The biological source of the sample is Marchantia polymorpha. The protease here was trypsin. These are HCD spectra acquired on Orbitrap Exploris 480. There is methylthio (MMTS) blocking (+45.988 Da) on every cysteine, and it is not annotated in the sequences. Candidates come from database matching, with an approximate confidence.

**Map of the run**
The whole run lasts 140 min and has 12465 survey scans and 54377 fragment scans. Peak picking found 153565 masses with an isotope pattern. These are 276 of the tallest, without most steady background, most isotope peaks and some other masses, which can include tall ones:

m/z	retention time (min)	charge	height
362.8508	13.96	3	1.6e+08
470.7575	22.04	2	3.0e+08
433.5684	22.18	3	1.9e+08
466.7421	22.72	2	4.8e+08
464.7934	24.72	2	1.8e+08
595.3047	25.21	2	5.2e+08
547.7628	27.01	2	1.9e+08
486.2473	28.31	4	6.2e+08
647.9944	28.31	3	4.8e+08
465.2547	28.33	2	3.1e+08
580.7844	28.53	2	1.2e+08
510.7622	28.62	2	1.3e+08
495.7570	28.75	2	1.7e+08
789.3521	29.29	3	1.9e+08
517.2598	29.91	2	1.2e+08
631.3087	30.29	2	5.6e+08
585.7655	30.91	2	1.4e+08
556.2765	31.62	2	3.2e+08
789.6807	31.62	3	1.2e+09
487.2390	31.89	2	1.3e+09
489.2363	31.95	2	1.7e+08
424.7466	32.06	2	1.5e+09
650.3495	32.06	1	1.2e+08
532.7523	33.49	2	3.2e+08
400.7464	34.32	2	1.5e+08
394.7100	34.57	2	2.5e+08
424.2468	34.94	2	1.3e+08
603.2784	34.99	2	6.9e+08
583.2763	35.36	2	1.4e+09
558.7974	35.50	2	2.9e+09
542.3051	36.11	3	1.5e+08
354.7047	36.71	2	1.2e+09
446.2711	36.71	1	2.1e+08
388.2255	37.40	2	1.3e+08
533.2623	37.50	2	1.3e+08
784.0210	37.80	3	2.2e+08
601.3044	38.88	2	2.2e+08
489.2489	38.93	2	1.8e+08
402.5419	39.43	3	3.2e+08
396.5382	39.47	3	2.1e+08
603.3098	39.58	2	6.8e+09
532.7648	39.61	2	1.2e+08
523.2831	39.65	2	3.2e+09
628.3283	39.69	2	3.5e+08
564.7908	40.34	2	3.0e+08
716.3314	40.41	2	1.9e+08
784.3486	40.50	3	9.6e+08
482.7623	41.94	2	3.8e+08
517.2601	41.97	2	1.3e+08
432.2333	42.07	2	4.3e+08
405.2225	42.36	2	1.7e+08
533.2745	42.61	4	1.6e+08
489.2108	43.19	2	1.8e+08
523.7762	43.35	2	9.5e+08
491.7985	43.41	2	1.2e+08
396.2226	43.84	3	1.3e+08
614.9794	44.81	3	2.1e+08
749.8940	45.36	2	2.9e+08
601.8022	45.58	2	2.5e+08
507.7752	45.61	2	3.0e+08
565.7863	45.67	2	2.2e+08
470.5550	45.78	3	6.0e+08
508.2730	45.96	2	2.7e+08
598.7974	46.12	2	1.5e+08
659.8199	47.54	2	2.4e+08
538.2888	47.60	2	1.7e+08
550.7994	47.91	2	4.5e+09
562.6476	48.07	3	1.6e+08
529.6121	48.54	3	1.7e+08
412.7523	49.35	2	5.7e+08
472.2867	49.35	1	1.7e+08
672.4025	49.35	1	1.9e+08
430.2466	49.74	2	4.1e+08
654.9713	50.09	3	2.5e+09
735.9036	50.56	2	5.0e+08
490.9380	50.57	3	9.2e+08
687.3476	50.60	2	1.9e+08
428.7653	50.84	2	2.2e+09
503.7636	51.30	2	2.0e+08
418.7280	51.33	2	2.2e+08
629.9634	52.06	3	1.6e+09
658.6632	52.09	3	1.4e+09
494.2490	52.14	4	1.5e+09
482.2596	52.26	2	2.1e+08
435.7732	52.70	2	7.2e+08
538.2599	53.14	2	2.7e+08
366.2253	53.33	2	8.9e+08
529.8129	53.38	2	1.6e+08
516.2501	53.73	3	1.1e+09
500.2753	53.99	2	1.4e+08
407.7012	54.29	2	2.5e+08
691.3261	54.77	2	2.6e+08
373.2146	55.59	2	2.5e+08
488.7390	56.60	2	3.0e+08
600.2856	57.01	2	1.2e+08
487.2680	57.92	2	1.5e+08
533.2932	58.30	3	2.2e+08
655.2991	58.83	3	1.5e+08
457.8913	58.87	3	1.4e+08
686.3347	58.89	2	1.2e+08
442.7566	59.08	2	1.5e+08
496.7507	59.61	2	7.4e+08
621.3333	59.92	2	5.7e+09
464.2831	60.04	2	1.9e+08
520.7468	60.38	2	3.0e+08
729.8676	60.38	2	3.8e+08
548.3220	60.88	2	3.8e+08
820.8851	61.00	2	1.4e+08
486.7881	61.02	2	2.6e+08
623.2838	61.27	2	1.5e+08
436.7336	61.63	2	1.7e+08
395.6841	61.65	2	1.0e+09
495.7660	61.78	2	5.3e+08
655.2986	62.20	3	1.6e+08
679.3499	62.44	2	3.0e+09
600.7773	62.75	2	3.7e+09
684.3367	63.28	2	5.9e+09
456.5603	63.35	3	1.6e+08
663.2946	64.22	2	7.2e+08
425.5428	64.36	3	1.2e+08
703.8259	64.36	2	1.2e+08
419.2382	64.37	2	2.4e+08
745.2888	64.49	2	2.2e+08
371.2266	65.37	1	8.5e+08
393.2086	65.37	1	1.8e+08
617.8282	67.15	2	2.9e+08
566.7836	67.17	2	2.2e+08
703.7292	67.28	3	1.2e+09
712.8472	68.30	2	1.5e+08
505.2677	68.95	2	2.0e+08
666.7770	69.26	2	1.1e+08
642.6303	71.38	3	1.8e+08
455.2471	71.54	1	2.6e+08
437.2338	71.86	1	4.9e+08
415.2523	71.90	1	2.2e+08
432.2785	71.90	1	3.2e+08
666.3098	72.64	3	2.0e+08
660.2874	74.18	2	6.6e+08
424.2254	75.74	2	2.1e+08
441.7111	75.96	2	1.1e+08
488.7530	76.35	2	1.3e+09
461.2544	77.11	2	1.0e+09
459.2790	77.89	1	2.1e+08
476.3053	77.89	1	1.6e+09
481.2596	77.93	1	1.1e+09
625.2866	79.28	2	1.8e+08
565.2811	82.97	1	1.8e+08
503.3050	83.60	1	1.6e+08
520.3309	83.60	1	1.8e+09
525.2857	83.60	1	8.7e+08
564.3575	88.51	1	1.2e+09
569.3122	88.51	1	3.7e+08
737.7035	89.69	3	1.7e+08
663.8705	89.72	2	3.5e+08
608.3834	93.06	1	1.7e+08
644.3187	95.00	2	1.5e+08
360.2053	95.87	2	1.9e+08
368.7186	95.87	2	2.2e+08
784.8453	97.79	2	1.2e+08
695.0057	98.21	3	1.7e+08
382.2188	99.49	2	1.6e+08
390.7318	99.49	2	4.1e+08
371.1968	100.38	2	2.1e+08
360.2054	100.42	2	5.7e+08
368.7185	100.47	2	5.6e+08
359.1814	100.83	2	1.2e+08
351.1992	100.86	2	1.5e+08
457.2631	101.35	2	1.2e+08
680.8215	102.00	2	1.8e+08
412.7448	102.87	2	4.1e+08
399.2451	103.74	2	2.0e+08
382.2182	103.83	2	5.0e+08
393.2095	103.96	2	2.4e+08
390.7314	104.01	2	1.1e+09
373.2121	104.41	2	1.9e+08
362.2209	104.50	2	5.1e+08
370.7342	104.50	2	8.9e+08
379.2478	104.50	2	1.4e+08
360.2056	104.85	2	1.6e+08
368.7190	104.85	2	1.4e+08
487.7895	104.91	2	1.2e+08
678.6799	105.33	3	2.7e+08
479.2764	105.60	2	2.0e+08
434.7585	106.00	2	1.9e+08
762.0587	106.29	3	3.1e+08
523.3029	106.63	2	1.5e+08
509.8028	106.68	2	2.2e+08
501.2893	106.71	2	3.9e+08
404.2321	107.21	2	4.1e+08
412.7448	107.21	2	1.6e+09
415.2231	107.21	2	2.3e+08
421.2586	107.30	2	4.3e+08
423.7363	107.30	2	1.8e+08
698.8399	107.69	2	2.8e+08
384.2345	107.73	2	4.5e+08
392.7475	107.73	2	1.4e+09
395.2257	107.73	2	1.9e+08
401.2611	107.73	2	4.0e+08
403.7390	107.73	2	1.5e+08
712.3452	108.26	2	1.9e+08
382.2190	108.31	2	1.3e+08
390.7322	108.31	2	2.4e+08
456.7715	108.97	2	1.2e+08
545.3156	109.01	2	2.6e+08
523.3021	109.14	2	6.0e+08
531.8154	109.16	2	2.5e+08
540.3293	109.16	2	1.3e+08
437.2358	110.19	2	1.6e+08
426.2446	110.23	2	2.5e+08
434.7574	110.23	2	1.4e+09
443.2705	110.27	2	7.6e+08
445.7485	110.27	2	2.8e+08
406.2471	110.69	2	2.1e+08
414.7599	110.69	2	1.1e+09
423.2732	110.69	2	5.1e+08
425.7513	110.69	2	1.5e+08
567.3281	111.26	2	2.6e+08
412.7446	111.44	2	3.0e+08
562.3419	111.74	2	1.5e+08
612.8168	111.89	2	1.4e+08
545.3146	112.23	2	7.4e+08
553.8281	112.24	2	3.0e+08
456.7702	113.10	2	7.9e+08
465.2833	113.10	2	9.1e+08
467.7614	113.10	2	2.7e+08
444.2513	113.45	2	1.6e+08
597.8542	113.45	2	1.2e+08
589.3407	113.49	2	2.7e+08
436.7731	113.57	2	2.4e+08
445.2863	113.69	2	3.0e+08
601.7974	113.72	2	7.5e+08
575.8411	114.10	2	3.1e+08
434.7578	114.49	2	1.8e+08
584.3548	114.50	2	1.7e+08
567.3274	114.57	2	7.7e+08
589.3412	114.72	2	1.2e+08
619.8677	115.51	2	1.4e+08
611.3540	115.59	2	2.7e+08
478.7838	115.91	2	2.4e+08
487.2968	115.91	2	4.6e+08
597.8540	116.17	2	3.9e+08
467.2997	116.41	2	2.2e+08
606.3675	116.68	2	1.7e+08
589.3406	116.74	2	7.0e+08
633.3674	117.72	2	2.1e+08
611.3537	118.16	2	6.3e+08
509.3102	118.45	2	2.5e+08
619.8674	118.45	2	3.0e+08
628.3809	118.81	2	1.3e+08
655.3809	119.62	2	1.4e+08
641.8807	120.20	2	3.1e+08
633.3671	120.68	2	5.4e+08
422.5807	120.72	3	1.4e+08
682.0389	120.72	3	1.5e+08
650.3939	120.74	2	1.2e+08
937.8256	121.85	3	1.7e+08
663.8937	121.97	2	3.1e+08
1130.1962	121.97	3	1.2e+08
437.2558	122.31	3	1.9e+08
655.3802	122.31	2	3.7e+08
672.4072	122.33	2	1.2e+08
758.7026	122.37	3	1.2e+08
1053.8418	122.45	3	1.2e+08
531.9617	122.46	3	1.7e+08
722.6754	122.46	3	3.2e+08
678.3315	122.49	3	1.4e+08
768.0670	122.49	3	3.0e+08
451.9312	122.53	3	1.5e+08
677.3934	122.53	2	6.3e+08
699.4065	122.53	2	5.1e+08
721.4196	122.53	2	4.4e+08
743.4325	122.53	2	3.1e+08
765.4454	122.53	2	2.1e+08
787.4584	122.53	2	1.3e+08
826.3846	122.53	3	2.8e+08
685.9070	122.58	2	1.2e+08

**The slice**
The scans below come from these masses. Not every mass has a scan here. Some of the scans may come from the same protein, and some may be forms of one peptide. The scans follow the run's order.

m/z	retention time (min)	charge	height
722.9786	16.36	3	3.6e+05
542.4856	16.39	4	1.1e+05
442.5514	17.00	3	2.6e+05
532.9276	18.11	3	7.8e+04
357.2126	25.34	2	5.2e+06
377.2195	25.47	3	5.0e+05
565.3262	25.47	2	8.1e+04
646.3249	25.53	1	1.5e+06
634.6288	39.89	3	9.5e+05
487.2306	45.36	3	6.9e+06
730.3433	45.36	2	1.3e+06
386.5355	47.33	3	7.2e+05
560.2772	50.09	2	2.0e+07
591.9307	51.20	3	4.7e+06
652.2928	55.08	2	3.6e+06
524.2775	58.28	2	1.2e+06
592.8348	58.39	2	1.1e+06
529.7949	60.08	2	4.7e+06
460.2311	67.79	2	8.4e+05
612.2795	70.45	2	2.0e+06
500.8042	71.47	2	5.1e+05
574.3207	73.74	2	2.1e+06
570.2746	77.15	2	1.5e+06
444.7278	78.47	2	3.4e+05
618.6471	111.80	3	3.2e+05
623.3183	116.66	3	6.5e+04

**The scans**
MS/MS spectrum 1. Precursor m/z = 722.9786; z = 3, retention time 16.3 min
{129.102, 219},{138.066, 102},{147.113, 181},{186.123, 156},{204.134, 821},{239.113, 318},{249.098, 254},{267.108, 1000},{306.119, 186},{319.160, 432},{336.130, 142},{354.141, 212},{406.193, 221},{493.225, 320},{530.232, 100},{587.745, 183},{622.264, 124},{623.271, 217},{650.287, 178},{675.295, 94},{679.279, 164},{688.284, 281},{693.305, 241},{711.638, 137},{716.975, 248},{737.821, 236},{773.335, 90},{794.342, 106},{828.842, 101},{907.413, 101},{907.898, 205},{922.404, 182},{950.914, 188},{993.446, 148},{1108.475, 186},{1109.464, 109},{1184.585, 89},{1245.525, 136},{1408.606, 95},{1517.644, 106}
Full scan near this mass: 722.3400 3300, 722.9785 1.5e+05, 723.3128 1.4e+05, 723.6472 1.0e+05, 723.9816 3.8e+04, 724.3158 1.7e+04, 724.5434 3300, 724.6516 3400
Best match: HESPAQGSQHDSNVAESSN[Deamidated]GK (0.99)
Source protein: Uncharacterized protein (AXG93_4685s1060, A0A176WLW9)
Interpreted peaks:
mz,ion
129.102,y1-18
147.113,y1
186.123,y2-18
204.134,y2
239.113,a2
249.098,b2-18
267.108,b2
319.160,y3
336.130,b3-18
354.141,b3
406.193,y4
493.225,y5
530.232,b10^2
587.745,b11^2
622.264,y6
623.271,y12^2
650.287,b6
675.295,y7-18
679.279,b13-18^2
688.284,b13^2
693.305,y7
716.975,precursor-18^3
737.821,b14^2
773.335,b15^2
794.342,b8
922.404,b9
950.914,y19^2
993.446,y10
1108.475,y11
1245.525,y12
1517.644,y15

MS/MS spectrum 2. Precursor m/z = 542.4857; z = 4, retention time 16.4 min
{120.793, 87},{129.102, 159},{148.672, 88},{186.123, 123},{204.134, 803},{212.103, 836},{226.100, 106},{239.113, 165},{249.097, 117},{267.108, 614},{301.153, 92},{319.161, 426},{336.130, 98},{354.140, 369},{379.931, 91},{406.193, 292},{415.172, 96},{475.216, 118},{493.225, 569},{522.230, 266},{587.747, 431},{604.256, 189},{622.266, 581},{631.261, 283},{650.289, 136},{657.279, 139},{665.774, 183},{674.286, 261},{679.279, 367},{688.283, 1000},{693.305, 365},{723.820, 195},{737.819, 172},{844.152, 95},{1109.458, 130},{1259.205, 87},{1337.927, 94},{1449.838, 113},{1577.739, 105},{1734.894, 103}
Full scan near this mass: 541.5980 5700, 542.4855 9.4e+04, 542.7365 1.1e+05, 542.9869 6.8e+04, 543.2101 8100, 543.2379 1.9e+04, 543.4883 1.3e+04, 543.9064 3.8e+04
Same neutral mass as scan 1, in a different charge state and at about the same time. The peaks in common include that scan's b13^2, b14^2, y2, y3, y4, y5, y6 and y7.
Best match: HESPAQGSQHDSNVAESSN[Deamidated]GK (0.98)
Source protein: Uncharacterized protein (AXG93_4685s1060, A0A176WLW9)
Interpreted peaks:
mz,ion
129.102,y1-18
186.123,y2-18
204.134,y2
226.100,b4^2
239.113,a2
249.097,b2-18
267.108,b2
301.153,y3-18
319.161,y3
336.130,b3-18
354.140,b3
406.193,y4
475.216,y5-18
493.225,y5
522.230,b5
587.747,b11^2
604.256,y6-18
622.266,y6
631.261,b12^2
650.289,b6
679.279,b13-18^2
688.283,b13^2
693.305,y7
737.819,b14^2

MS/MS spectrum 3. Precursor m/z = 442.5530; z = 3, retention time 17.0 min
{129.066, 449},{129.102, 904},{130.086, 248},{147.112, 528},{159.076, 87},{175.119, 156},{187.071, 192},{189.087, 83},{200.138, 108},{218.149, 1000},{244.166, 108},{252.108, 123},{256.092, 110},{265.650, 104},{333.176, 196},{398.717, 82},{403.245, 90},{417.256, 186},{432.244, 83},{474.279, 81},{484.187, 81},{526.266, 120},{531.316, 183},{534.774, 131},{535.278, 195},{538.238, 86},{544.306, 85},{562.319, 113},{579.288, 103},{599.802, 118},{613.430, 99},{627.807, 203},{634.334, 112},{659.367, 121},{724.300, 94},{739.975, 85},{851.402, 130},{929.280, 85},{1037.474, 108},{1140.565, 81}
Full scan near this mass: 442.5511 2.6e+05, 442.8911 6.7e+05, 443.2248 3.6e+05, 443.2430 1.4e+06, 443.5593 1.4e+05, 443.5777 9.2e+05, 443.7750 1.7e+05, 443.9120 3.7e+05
Best match: AGESANHQVVDAK (0.99)
Source protein: BHLH domain-containing protein (AXG93_2535s1030, A0A176WSC2)
Interpreted peaks:
mz,ion
129.066,b2
129.102,y1-18
130.086,y1-17
147.112,y1
159.076,int SA
187.071,int GE
200.138,y2-18
218.149,y2
252.108,int NH
333.176,y3
398.717,y7^2
432.244,y4
526.266,y10-17^2
531.316,y5
534.774,y10^2
627.807,y12^2
659.367,y6

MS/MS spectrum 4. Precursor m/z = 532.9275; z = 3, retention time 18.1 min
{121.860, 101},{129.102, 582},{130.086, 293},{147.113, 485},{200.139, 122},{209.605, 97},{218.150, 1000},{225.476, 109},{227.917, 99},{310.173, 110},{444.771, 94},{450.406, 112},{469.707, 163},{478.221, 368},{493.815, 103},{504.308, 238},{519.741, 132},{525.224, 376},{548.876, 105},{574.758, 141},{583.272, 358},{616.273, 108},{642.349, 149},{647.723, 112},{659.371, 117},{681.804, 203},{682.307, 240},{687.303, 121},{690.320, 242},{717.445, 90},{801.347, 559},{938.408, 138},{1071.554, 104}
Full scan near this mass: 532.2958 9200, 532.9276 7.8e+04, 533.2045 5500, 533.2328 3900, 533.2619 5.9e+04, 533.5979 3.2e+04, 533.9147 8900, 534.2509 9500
Relative to scan 3, the neutral mass is about 271.12 Da heavier. The peaks in common include scan 3's y1, y2 and y6.
Best match: DRAGESANHQVVDAK (0.99)
Source protein: BHLH domain-containing protein (AXG93_2535s1030, A0A176WSC2)
Interpreted peaks:
mz,ion
129.102,y1-18
130.086,y1-17
147.113,y1
200.139,y2-18
218.150,y2
469.707,b9^2
525.224,b10-17^2
574.758,b11-17^2
583.272,b11^2
616.273,b6
642.349,y6-17
659.371,y6
681.804,b13-17^2
682.307,b13-17^2 iso1
687.303,b7
690.320,b13^2
801.347,b8
938.408,b9

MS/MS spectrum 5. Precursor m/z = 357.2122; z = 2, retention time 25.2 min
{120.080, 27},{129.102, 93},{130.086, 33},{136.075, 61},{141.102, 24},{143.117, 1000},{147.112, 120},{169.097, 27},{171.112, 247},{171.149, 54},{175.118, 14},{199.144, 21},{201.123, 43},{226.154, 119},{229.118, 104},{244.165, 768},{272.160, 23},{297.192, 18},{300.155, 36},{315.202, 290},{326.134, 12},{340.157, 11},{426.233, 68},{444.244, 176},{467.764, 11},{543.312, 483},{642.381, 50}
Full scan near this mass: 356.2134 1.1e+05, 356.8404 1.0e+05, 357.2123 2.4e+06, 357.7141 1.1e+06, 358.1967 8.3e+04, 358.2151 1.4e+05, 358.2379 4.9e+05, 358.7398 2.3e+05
Best match: AVVEAPK (0.99)
Source protein: Large ribosomal subunit protein uL6 N-terminal domain-containing protein (AXG93_4421s1160, A0A176WI35)
Interpreted peaks:
mz,ion
129.102,y1-18
130.086,y1-17
141.102,int AP-28
143.117,a2
147.112,y1
169.097,int AP
171.112,b2
171.149,int VV-28
199.144,int VV
201.123,int VE-28
226.154,y2-18
229.118,int VE
244.165,y2
272.160,y5^2
297.192,y3-18
300.155,int VEA
315.202,y3
426.233,y4-18
444.244,y4
543.312,y5
642.381,y6

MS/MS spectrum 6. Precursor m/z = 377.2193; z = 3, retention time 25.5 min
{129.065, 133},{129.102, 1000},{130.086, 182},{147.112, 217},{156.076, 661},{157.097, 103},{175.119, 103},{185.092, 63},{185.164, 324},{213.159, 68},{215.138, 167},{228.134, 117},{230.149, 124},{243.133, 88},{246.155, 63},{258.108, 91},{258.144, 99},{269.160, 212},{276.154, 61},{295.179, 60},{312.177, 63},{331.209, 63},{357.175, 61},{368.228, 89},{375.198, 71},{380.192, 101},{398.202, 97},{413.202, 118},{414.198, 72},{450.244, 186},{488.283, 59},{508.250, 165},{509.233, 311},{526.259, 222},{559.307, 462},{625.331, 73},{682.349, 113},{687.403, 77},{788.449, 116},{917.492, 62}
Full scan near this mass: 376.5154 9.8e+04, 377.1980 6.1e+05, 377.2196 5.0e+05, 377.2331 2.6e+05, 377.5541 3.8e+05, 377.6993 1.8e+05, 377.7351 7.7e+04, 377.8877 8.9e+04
Best match: VLETKPSVEK (0.99)
Source protein: Transaldolase (AXG93_593s1220, A0A176WR13)
Interpreted peaks:
mz,ion
129.102,y1-18
130.086,y1-17
147.112,y1
185.164,a2
213.159,b2
258.144,y2-18
276.154,y2
413.202,int PSVE
450.244,y8-18^2
559.307,y5
687.403,y6
788.449,y7
917.492,y8

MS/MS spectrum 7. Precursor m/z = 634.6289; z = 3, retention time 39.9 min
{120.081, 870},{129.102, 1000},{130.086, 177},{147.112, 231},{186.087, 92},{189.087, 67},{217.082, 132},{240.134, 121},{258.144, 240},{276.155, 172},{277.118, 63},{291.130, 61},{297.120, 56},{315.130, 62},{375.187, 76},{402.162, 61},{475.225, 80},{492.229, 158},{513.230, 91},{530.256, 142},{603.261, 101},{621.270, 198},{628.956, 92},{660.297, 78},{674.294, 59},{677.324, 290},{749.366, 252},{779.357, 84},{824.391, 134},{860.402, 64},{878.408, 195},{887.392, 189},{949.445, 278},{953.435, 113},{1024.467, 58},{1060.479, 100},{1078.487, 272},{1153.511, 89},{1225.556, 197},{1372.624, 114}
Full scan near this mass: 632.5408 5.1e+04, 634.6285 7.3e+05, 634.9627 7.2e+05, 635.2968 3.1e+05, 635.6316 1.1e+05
Best match: KSEGQFFEAEKESEEK (0.99)
Source protein: Large ribosomal subunit protein uL6 N-terminal domain-containing protein (AXG93_4421s1160, A0A176WI35)
Interpreted peaks:
mz,ion
120.081,immonium F
129.102,y1-18
130.086,y1-17
147.112,y1
186.087,int GQ
189.087,int SE-28
217.082,int SE
258.144,y2-18
276.155,y2
277.118,int FE
297.120,int EGQ-18
315.130,int EGQ
375.187,y6^2
402.162,int SEGQ
475.225,y8^2
492.229,y4
513.230,b5-17
530.256,b5
603.261,y5-18
621.270,y5
628.956,precursor-17^3
660.297,b6-17
677.324,b6
749.366,y6
779.357,y13^2
824.391,b7
860.402,y7-18
878.408,y7
887.392,y15^2
949.445,y8
953.435,b8
1024.467,b9
1060.479,y9-18
1078.487,y9
1153.511,b10
1225.556,y10
1372.624,y11

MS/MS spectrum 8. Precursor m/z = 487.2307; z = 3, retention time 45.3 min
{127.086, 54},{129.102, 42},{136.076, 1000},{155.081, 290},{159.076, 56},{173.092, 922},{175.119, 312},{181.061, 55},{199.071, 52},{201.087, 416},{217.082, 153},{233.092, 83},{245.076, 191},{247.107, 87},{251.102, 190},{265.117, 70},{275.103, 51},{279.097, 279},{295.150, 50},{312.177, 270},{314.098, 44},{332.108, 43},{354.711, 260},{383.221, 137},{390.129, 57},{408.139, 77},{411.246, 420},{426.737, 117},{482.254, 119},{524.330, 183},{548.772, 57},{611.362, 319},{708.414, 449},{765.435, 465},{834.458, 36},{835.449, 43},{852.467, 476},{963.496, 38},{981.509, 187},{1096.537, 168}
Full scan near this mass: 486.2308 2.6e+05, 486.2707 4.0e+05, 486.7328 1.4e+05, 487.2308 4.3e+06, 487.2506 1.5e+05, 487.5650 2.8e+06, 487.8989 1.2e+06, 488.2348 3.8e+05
Best match: AEYDESGPSIVHR (0.99)
Source protein: Actin (AXG93_763s1220, A0A176WPP5)
Interpreted peaks:
mz,ion
127.086,int GP-28
136.076,immonium Y
155.081,int GP
173.092,a2
175.119,y1
199.071,int ES-18
201.087,b2
217.082,int ES
245.076,int DE
251.102,int YD-28
279.097,int YD
295.150,y2-17
312.177,y2
314.098,int DES-18
332.108,int DES
354.711,y6^2
383.221,y7^2
390.129,int EYD-18
408.139,int EYD
411.246,y3
426.737,y8^2
482.254,y9-18^2
524.330,y4
548.772,y10^2
611.362,y5
708.414,y6
765.435,y7
834.458,y8-18
835.449,y8-17
852.467,y8
963.496,y9-18
981.509,y9
1096.537,y10

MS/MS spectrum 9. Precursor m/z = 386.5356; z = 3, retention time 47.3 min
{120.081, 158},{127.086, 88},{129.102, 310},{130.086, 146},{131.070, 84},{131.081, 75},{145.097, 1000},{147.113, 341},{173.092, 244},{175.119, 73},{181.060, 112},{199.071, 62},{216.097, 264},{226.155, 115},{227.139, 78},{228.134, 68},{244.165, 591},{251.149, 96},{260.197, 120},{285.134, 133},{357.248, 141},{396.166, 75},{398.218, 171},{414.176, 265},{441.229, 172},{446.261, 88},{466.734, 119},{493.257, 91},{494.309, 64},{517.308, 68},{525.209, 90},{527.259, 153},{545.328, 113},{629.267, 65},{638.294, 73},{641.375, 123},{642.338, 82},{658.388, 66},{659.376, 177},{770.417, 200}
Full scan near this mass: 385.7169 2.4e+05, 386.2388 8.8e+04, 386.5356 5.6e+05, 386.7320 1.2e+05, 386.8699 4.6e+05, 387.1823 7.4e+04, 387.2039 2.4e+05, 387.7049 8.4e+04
Best match: TASQEFHLPK (0.99)
Source protein: Uncharacterized protein (AXG93_4685s1060, A0A176WLW9)
Interpreted peaks:
mz,ion
120.081,immonium F
129.102,y1-18
130.086,y1-17
145.097,a2
147.113,y1
173.092,b2
216.097,int SQ
226.155,y2-18
227.139,y2-17
244.165,y2
251.149,int HL
285.134,int FH
357.248,y3
396.166,int EFH-18
398.218,int FHL
414.176,int EFH
441.229,y7-17^2
493.257,y8^2
494.309,y4
527.259,int EFHL
641.375,y5
770.417,y6

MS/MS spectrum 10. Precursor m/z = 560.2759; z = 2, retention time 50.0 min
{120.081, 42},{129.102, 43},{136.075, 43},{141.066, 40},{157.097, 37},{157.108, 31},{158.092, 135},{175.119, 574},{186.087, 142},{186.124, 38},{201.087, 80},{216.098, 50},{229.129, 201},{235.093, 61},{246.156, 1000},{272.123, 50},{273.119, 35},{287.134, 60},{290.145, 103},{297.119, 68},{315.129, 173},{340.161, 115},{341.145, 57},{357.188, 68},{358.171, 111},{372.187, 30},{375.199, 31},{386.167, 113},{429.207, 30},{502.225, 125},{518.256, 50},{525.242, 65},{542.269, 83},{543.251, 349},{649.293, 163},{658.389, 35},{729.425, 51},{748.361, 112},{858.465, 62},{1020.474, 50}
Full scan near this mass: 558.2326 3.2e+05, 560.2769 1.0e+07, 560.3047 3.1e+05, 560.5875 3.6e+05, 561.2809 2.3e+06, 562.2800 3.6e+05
Best match: VGSQVFPDDR (0.99)
Source protein: Uncharacterized protein (AXG93_4685s1060, A0A176WLW9)
Interpreted peaks:
mz,ion
120.081,immonium F
129.102,a2
157.097,b2
157.108,y1-18
158.092,y1-17
175.119,y1
273.119,y2-17
290.145,y2
372.187,b4
375.199,int QVF
502.225,y4
649.293,y5
748.361,y6
1020.474,y9

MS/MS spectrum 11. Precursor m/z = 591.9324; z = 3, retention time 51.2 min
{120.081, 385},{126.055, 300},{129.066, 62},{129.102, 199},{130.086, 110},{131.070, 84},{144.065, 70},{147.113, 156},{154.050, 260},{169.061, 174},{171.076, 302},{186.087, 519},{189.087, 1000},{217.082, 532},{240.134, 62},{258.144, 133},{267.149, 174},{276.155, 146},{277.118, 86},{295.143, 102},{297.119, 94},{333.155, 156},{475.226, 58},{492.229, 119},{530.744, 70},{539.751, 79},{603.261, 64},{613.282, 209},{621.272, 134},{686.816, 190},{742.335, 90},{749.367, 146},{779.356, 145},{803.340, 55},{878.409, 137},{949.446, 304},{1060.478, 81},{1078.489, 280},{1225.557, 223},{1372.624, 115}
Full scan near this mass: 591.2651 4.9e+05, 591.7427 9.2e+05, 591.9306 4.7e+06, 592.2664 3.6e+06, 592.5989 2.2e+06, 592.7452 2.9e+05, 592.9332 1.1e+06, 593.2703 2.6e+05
Relative to scan 7, the neutral mass is about 128.09 Da lighter. Recurring here: scan 7's y6, y7, y8, y8^2, y9, y10, y11 and y13^2.
Best match: SEGQFFEAEKESEEK (0.99)
Source protein: Large ribosomal subunit protein uL6 N-terminal domain-containing protein (AXG93_4421s1160, A0A176WI35)
Interpreted peaks:
mz,ion
120.081,immonium F
129.102,y1-18
130.086,y1-17
147.113,y1
186.087,int GQ
189.087,a2
217.082,b2
258.144,y2-18
267.149,int FF-28
276.155,y2
277.118,int FE
295.143,int FF
333.155,int GQF
475.226,y8^2
492.229,y4
530.744,y9-18^2
539.751,y9^2
603.261,y5-18
613.282,y10^2
621.272,y5
686.816,y11^2
742.335,y12-17^2
749.367,y6
779.356,y13^2
878.409,y7
949.446,y8
1060.478,y9-18
1078.489,y9
1225.557,y10
1372.624,y11

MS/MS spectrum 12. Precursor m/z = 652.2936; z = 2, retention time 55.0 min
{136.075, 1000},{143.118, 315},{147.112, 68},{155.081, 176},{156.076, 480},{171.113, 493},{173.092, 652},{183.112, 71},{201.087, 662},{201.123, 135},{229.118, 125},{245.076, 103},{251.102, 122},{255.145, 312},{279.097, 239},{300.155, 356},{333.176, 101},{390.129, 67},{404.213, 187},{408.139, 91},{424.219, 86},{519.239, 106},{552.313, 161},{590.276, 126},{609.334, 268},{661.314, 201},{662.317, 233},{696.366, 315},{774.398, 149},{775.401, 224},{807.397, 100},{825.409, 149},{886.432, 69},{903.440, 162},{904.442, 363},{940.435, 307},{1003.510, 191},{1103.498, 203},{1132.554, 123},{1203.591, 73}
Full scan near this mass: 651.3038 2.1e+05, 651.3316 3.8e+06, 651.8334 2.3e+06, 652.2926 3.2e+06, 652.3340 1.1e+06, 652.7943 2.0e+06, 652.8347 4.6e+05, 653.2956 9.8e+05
Relative to scan 8, this peptide measures about 156.10 Da lighter. The peaks in common include scan 8's b2. Moved by the same mass: that scan's y2 to 156.076 (y1 here), y3 to 255.145 (y2 here), y6 to 552.313 (y5 here), y7 to 609.334 (y6 here), y8 to 696.366 (y7 here).
Best match: AEYDESGPSIVH (0.99)
Source protein: Actin (AXG93_763s1220, A0A176WPP5)
Interpreted peaks:
mz,ion
136.075,immonium Y
155.081,int GP
156.076,y1
173.092,a2
183.112,int SI-18
201.087,b2
201.123,int SI
245.076,int DE
251.102,int YD-28
255.145,y2
279.097,int YD
390.129,int EYD-18
408.139,int EYD
552.313,y5
609.334,y6
696.366,y7
807.397,y8-18
825.409,y8
940.435,y9
1103.498,y10

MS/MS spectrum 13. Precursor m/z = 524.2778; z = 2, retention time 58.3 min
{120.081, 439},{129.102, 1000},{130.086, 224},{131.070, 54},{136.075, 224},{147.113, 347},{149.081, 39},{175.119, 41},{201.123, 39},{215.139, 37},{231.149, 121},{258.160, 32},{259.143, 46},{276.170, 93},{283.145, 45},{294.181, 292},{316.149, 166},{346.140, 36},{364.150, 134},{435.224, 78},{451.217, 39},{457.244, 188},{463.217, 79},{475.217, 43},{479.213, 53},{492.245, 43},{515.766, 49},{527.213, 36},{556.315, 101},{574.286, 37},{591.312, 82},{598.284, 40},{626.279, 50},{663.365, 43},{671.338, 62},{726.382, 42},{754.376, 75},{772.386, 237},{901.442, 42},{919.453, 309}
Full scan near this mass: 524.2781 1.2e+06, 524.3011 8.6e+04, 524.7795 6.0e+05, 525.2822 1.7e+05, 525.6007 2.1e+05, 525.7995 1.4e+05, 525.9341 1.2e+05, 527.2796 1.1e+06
Best match: KFTDVYFK (0.99)
Source protein: Large ribosomal subunit protein uL6 N-terminal domain-containing protein (AXG93_4421s1160, A0A176WI35)
Interpreted peaks:
mz,ion
120.081,immonium F
129.102,y1-18
130.086,y1-17
136.075,immonium Y
147.113,y1
258.160,b2-18
259.143,b2-17
276.170,b2
294.181,y2
316.149,int TDV
346.140,int FTD-18
364.150,int FTD
457.244,y3
463.217,int FTDV
475.217,b4-17
479.213,int TDVY
492.245,b4
515.766,precursor-17^2
556.315,y4
574.286,b5-17
591.312,b5
671.338,y5
726.382,a6
754.376,b6
772.386,y6
901.442,b7
919.453,y7

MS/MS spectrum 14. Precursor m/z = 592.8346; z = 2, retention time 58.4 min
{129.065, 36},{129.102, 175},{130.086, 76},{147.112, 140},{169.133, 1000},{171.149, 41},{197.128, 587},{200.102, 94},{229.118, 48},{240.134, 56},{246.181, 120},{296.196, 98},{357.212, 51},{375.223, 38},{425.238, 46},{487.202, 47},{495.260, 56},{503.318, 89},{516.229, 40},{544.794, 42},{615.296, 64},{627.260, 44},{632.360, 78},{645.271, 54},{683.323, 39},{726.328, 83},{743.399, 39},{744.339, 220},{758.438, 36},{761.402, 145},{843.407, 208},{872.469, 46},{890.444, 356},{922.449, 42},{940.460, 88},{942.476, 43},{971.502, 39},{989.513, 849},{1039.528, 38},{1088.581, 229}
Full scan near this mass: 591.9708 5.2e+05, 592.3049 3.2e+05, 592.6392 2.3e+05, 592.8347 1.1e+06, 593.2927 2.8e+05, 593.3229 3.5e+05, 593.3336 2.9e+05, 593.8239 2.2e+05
Best match: GAALNAVQIAEK (0.90)
Source protein: aspartate-semialdehyde dehydrogenase (AXG93_369s1070, A0A176VTS1)
Interpreted peaks:
mz,ion
129.065,b2
129.102,y1-18
130.086,y1-17
147.112,y1
200.102,b3
758.438,y7

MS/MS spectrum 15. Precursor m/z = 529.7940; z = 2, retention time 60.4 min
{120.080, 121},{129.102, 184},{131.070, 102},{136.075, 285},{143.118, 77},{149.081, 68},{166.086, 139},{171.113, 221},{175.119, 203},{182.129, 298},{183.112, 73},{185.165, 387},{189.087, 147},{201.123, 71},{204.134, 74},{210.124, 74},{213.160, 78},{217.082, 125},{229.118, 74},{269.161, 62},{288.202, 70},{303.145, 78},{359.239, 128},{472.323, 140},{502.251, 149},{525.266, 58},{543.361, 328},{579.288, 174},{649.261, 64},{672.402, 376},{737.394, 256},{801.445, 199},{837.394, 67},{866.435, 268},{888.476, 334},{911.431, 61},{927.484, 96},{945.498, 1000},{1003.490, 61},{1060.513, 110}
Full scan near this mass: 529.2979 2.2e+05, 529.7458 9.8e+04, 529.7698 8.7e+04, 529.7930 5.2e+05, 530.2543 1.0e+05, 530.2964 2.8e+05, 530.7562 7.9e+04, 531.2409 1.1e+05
Best match: IGSEEALALR (0.99)
Source protein: Transaldolase (AXG93_593s1220, A0A176WR13)
Interpreted peaks:
mz,ion
143.118,a2
171.113,b2
175.119,y1
189.087,int SE-28
217.082,int SE
288.202,y2
359.239,y3
472.323,y4
543.361,y5
672.402,y6
801.445,y7
888.476,y8
927.484,y9-18
945.498,y9

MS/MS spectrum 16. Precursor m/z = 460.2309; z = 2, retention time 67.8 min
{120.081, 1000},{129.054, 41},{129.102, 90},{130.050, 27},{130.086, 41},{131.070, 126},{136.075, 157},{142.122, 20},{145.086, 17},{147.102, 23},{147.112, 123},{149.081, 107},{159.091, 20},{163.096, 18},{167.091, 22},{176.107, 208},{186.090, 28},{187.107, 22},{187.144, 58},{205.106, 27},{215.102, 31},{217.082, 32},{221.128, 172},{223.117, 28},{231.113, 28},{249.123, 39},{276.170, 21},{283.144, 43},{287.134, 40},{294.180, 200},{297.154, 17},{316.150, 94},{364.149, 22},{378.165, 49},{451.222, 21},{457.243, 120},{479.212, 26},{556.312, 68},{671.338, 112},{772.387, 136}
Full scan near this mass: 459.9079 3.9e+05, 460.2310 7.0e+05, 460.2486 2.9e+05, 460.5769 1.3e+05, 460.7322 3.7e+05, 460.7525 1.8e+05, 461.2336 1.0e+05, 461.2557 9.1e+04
Relative to scan 13, the neutral mass is about 128.09 Da lighter. Shared peaks include scan 13's y1, y2, y3, y4, y5 and y6. Moved by the same mass: scan 13's b4 to 364.149 (b3 here).
Best match: FTDVYFK (0.99)
Source protein: Large ribosomal subunit protein uL6 N-terminal domain-containing protein (AXG93_4421s1160, A0A176WI35)
Interpreted peaks:
mz,ion
120.081,immonium F
129.102,y1-18
130.086,y1-17
136.075,immonium Y
147.112,y1
187.107,int DV-28
215.102,int DV
217.082,int TD
221.128,a2
231.113,b2-18
249.123,b2
276.170,y2-18
294.180,y2
316.150,int TDV
364.149,b3
378.165,int DVY
451.222,precursor-18^2
457.243,y3
479.212,int TDVY
556.312,y4
671.338,y5
772.387,y6

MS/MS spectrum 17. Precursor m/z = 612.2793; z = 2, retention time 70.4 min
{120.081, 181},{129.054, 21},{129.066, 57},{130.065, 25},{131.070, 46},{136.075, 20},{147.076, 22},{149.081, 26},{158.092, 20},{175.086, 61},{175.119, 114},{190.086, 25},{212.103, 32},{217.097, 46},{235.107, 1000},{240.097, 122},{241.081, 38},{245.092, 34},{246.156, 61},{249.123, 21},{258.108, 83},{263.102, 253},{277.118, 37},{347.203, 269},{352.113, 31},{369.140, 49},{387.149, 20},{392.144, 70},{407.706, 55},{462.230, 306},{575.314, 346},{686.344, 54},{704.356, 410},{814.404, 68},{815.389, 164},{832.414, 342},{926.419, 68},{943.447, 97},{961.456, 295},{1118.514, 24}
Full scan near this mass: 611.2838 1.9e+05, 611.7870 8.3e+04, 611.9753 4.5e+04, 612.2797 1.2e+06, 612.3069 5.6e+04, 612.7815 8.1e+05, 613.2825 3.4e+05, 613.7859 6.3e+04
Best match: DFEQELDTAR (0.50) / DFEQEIDTAR (0.50)
Mass alone cannot separate the I and L versions.
Source protein: a variant or close relative of Actin (AXG93_763s1220, A0A176WPP5)
Interpreted peaks under the best match:
mz,ion
120.081,immonium F
158.092,y1-17
175.119,y1
235.107,a2
240.097,int EQ-18
245.092,b2-18
246.156,y2
249.123,int FE-28
258.108,int EQ
263.102,b2
277.118,int FE
347.203,y3
369.140,int EQE-18
387.149,int EQE
392.144,b3
407.706,y7-18^2
462.230,y4
575.314,y5
686.344,y6-18
704.356,y6
814.404,y7-18
815.389,y7-17
832.414,y7
943.447,y8-18
961.456,y8

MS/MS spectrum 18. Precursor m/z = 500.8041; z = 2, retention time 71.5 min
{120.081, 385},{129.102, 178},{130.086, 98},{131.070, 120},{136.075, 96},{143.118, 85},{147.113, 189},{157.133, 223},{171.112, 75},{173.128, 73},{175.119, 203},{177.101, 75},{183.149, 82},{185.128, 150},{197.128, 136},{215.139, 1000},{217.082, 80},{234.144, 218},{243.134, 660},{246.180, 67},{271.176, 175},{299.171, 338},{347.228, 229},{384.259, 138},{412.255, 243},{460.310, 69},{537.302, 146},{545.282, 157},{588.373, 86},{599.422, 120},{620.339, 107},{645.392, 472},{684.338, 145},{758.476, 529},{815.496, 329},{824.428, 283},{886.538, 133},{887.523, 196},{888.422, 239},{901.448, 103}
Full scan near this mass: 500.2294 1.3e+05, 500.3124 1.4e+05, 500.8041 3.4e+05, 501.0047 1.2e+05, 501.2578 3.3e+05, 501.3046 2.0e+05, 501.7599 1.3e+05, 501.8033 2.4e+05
Best match: LELGGAIISK (0.99)
Source protein: Uncharacterized protein (AXG93_4685s1060, A0A176WLW9)
Interpreted peaks:
mz,ion
129.102,y1-18
130.086,y1-17
143.118,int LG-28
147.113,y1
157.133,int AI-28
171.112,int LG
185.128,int AI
215.139,a2
234.144,y2
243.134,b2
299.171,int LGGA
347.228,y3
460.310,y4
588.373,y6
645.392,y7
758.476,y8
887.523,y9

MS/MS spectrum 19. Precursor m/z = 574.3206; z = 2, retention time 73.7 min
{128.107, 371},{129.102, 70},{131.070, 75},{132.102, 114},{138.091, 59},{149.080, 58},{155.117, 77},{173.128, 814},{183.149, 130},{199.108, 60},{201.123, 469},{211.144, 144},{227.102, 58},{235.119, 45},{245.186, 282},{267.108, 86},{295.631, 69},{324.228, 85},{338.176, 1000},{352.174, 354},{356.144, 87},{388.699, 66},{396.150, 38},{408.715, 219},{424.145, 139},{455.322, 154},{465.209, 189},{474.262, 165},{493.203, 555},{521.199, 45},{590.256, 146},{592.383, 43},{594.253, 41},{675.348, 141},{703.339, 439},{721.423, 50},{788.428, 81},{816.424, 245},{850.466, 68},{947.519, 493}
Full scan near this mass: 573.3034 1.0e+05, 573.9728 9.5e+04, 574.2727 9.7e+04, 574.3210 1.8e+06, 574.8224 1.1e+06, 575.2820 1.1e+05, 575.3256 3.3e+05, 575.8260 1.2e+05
Best match: VTPEEHPILL (0.99)
Source protein: a variant or close relative of Actin (AXG93_763s1220, A0A176WPP5)
Interpreted peaks:
mz,ion
132.102,y1
173.128,a2
201.123,b2
245.186,y2
324.228,int PIL
356.144,int PEE
396.150,int EEH
455.322,y4
474.262,y8^2
493.203,int PEEH
590.256,int PEEHP
592.383,y5
703.339,int PEEHPI
721.423,y6
850.466,y7
947.519,y8

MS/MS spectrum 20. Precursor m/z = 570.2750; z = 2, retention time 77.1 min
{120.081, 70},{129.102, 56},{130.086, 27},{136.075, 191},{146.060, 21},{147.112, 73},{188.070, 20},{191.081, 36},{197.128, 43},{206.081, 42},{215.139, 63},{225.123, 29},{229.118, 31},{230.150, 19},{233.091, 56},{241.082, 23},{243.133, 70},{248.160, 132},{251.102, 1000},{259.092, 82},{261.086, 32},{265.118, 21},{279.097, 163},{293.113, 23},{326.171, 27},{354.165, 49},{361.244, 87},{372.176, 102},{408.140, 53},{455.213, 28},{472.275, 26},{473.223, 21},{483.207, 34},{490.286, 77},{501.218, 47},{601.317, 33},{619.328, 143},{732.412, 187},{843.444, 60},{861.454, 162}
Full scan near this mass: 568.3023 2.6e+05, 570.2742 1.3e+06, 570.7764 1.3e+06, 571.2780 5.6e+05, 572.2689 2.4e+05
Best match: DYEIEELTK (0.99)
Source protein: aspartate-semialdehyde dehydrogenase (AXG93_369s1070, A0A176VTS1)
Interpreted peaks:
mz,ion
129.102,y1-18
130.086,y1-17
136.075,immonium Y
147.112,y1
197.128,int LT-18
215.139,int LT
225.123,int EI-18
230.150,y2-18
241.082,int EE-18
243.133,int EI
248.160,y2
251.102,a2
259.092,int EE
261.086,b2-18
265.118,int YE-28
279.097,b2
293.113,int YE
354.165,int EIE-18
361.244,y3
372.176,int EIE
408.140,b3
472.275,y4-18
473.223,int EELT
490.286,y4
501.218,int EIEE
601.317,y5-18
619.328,y5
732.412,y6
843.444,y7-18
861.454,y7

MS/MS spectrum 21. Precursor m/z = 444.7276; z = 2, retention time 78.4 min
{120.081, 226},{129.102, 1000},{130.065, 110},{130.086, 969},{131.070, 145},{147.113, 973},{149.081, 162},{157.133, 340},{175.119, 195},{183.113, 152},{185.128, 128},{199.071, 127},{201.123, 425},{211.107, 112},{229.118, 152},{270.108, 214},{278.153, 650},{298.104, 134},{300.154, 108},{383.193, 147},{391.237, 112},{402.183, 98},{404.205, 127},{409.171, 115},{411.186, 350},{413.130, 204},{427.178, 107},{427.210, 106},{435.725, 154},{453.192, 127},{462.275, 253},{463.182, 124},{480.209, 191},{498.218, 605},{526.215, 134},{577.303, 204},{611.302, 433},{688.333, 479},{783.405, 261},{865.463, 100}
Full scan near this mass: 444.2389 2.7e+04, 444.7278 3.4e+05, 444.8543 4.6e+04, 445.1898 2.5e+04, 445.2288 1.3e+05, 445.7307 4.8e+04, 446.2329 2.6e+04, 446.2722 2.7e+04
Best match: DLT[Dehydrated]DALMK (0.75) / D[Dehydrated]LTDALMK (0.10)
The site of the modification is ambiguous.
Source protein: Actin (AXG93_763s1220, A0A176WPP5)
Interpreted peaks under the best match:
mz,ion
129.102,y1-18
130.086,y1-17
147.113,y1
157.133,int AL-28
185.128,int AL
199.071,int T[Dehydrated]D
201.123,a2
211.107,b2-18
229.118,b2
270.108,int T[Dehydrated]DA
278.153,y2
300.154,int DAL
383.193,int LT[Dehydrated]DA
391.237,y3
409.171,b4-18
427.178,b4
435.725,precursor-18^2
462.275,y4
480.209,b5-18
498.218,b5
577.303,y5
611.302,b6

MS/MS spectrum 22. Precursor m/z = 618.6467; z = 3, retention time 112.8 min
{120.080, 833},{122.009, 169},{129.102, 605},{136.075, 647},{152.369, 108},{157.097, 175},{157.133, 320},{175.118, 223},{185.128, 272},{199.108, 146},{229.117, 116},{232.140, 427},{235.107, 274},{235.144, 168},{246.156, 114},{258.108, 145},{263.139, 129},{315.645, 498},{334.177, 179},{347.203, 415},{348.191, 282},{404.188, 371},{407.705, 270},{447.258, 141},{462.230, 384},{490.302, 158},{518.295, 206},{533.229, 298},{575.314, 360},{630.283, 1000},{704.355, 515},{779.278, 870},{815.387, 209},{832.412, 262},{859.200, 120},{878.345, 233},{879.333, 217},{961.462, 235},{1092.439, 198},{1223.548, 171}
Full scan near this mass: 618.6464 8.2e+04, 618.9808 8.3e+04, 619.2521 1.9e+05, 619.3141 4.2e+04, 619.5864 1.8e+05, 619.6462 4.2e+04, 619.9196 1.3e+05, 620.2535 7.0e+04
Best match: LAYVAIDFEQELDTAR (0.99)
Source protein: a variant or close relative of Actin (AXG93_763s1220, A0A176WPP5)
Interpreted peaks:
mz,ion
120.080,immonium F
136.075,immonium Y
157.133,a2
175.118,y1
185.128,b2
229.117,int ID
235.107,int AY
235.144,int YV-28
246.156,y2
258.108,int EQ
263.139,int YV
334.177,int AYV
347.203,y3
348.191,b3
407.705,y7-18^2
447.258,b4
462.230,y4
490.302,a5
518.295,b5
575.314,y5
704.355,y6
815.387,y7-17
832.412,y7
961.462,y8
1223.548,y10
Probably mixed in: GVSGSCNIDVVCPEGDGR, 3+, precursor 619.25. Ions: b2 157.097, y2 232.140, y4 404.188, y5 533.229, y6 630.283, y7 779.278, y8 878.345, b9 879.333, y10 1092.439

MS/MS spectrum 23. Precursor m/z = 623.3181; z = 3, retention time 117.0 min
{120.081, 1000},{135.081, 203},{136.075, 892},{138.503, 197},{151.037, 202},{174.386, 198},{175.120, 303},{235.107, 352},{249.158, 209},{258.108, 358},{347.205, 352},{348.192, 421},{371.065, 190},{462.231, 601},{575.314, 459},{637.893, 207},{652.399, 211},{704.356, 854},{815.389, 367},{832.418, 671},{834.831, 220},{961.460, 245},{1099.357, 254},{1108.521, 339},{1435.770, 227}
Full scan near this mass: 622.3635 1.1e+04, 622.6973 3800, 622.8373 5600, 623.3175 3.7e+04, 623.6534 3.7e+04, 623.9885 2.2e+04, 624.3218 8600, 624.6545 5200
Best match: LAYIALDFEQEIDTAR (0.99)
Source protein: a variant or close relative of Actin (AXG93_763s1220, A0A176WPP5)
Interpreted peaks:
mz,ion
120.081,immonium F
136.075,immonium Y
175.120,y1
235.107,int AY
258.108,int EQ
347.205,y3
348.192,b3
462.231,y4
575.314,y5
704.356,y6
815.389,y7-17
832.418,y7
961.460,y8
1108.521,y9

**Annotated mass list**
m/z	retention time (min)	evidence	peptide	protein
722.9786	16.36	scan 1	HESPAQGSQHDSNVAESSN[Deamidated]GK	Uncharacterized protein (A0A176WLW9)
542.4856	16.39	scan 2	HESPAQGSQHDSNVAESSN[Deamidated]GK	Uncharacterized protein (A0A176WLW9)
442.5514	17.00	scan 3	AGESANHQVVDAK	BHLH domain-containing protein (A0A176WSC2)
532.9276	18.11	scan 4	DRAGESANHQVVDAK	BHLH domain-containing protein (A0A176WSC2)
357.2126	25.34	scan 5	AVVEAPK	Large ribosomal subunit protein uL6 N-terminal domain-containing protein (A0A176WI35)
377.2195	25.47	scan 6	VLETKPSVEK	Transaldolase (A0A176WR13)
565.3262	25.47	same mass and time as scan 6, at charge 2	VLETKPSVEK	Transaldolase (A0A176WR13)
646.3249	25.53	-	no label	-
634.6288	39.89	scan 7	KSEGQFFEAEKESEEK	Large ribosomal subunit protein uL6 N-terminal domain-containing protein (A0A176WI35)
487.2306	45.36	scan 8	AEYDESGPSIVHR	Actin (A0A176WPP5)
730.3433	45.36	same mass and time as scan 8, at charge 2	AEYDESGPSIVHR	Actin (A0A176WPP5)
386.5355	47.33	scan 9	TASQEFHLPK	Uncharacterized protein (A0A176WLW9)
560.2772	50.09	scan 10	VGSQVFPDDR	Uncharacterized protein (A0A176WLW9)
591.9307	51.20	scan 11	SEGQFFEAEKESEEK	Large ribosomal subunit protein uL6 N-terminal domain-containing protein (A0A176WI35)
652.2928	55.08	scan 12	AEYDESGPSIVH	Actin (A0A176WPP5)
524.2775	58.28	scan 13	KFTDVYFK	Large ribosomal subunit protein uL6 N-terminal domain-containing protein (A0A176WI35)
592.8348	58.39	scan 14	GAALNAVQIAEK	aspartate-semialdehyde dehydrogenase (A0A176VTS1)
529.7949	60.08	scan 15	IGSEEALALR	Transaldolase (A0A176WR13)
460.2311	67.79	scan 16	FTDVYFK	Large ribosomal subunit protein uL6 N-terminal domain-containing protein (A0A176WI35)
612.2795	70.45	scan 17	DFEQELDTAR (I or L uncertain)	a variant or close relative of Actin (A0A176WPP5)
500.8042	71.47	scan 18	LELGGAIISK	Uncharacterized protein (A0A176WLW9)
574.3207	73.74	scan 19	VTPEEHPILL	a variant or close relative of Actin (A0A176WPP5)
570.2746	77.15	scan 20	DYEIEELTK	aspartate-semialdehyde dehydrogenase (A0A176VTS1)
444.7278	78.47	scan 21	DLT[Dehydrated]DALMK (site uncertain)	Actin (A0A176WPP5)
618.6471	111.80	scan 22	LAYVAIDFEQELDTAR	a variant or close relative of Actin (A0A176WPP5)
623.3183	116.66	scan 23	LAYIALDFEQEIDTAR	a variant or close relative of Actin (A0A176WPP5)

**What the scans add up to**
- Scans 1, 2, 9, 10 and 18: 4 peptides of Uncharacterized protein (AXG93_4685s1060, A0A176WLW9). These scans cover residues 645-654, 699-719 and 879-898 of its 1076 residues.
- Scans 3 and 4: 2 peptides of BHLH domain-containing protein (AXG93_2535s1030, A0A176WSC2). These scans cover residues 148-162 of its 386 residues.
- Scans 5, 7, 11, 13 and 16: 5 peptides of Large ribosomal subunit protein uL6 N-terminal domain-containing protein (AXG93_4421s1160, A0A176WI35). These scans cover residues 51-57, 155-162 and 170-185 of its 233 residues.
- Scans 6 and 15: 2 peptides of Transaldolase (AXG93_593s1220, A0A176WR13). These scans cover residues 223-232 and 444-453 of its 592 residues.
- Scans 8, 12, 17, 19, 21, 22 and 23: 7 peptides of Actin (AXG93_763s1220, A0A176WPP5) or of its close relatives.
- Scans 14 and 20: 2 peptides of aspartate-semialdehyde dehydrogenase (AXG93_369s1070, A0A176VTS1). These scans cover residues 209-217 and 484-495 of its 497 residues.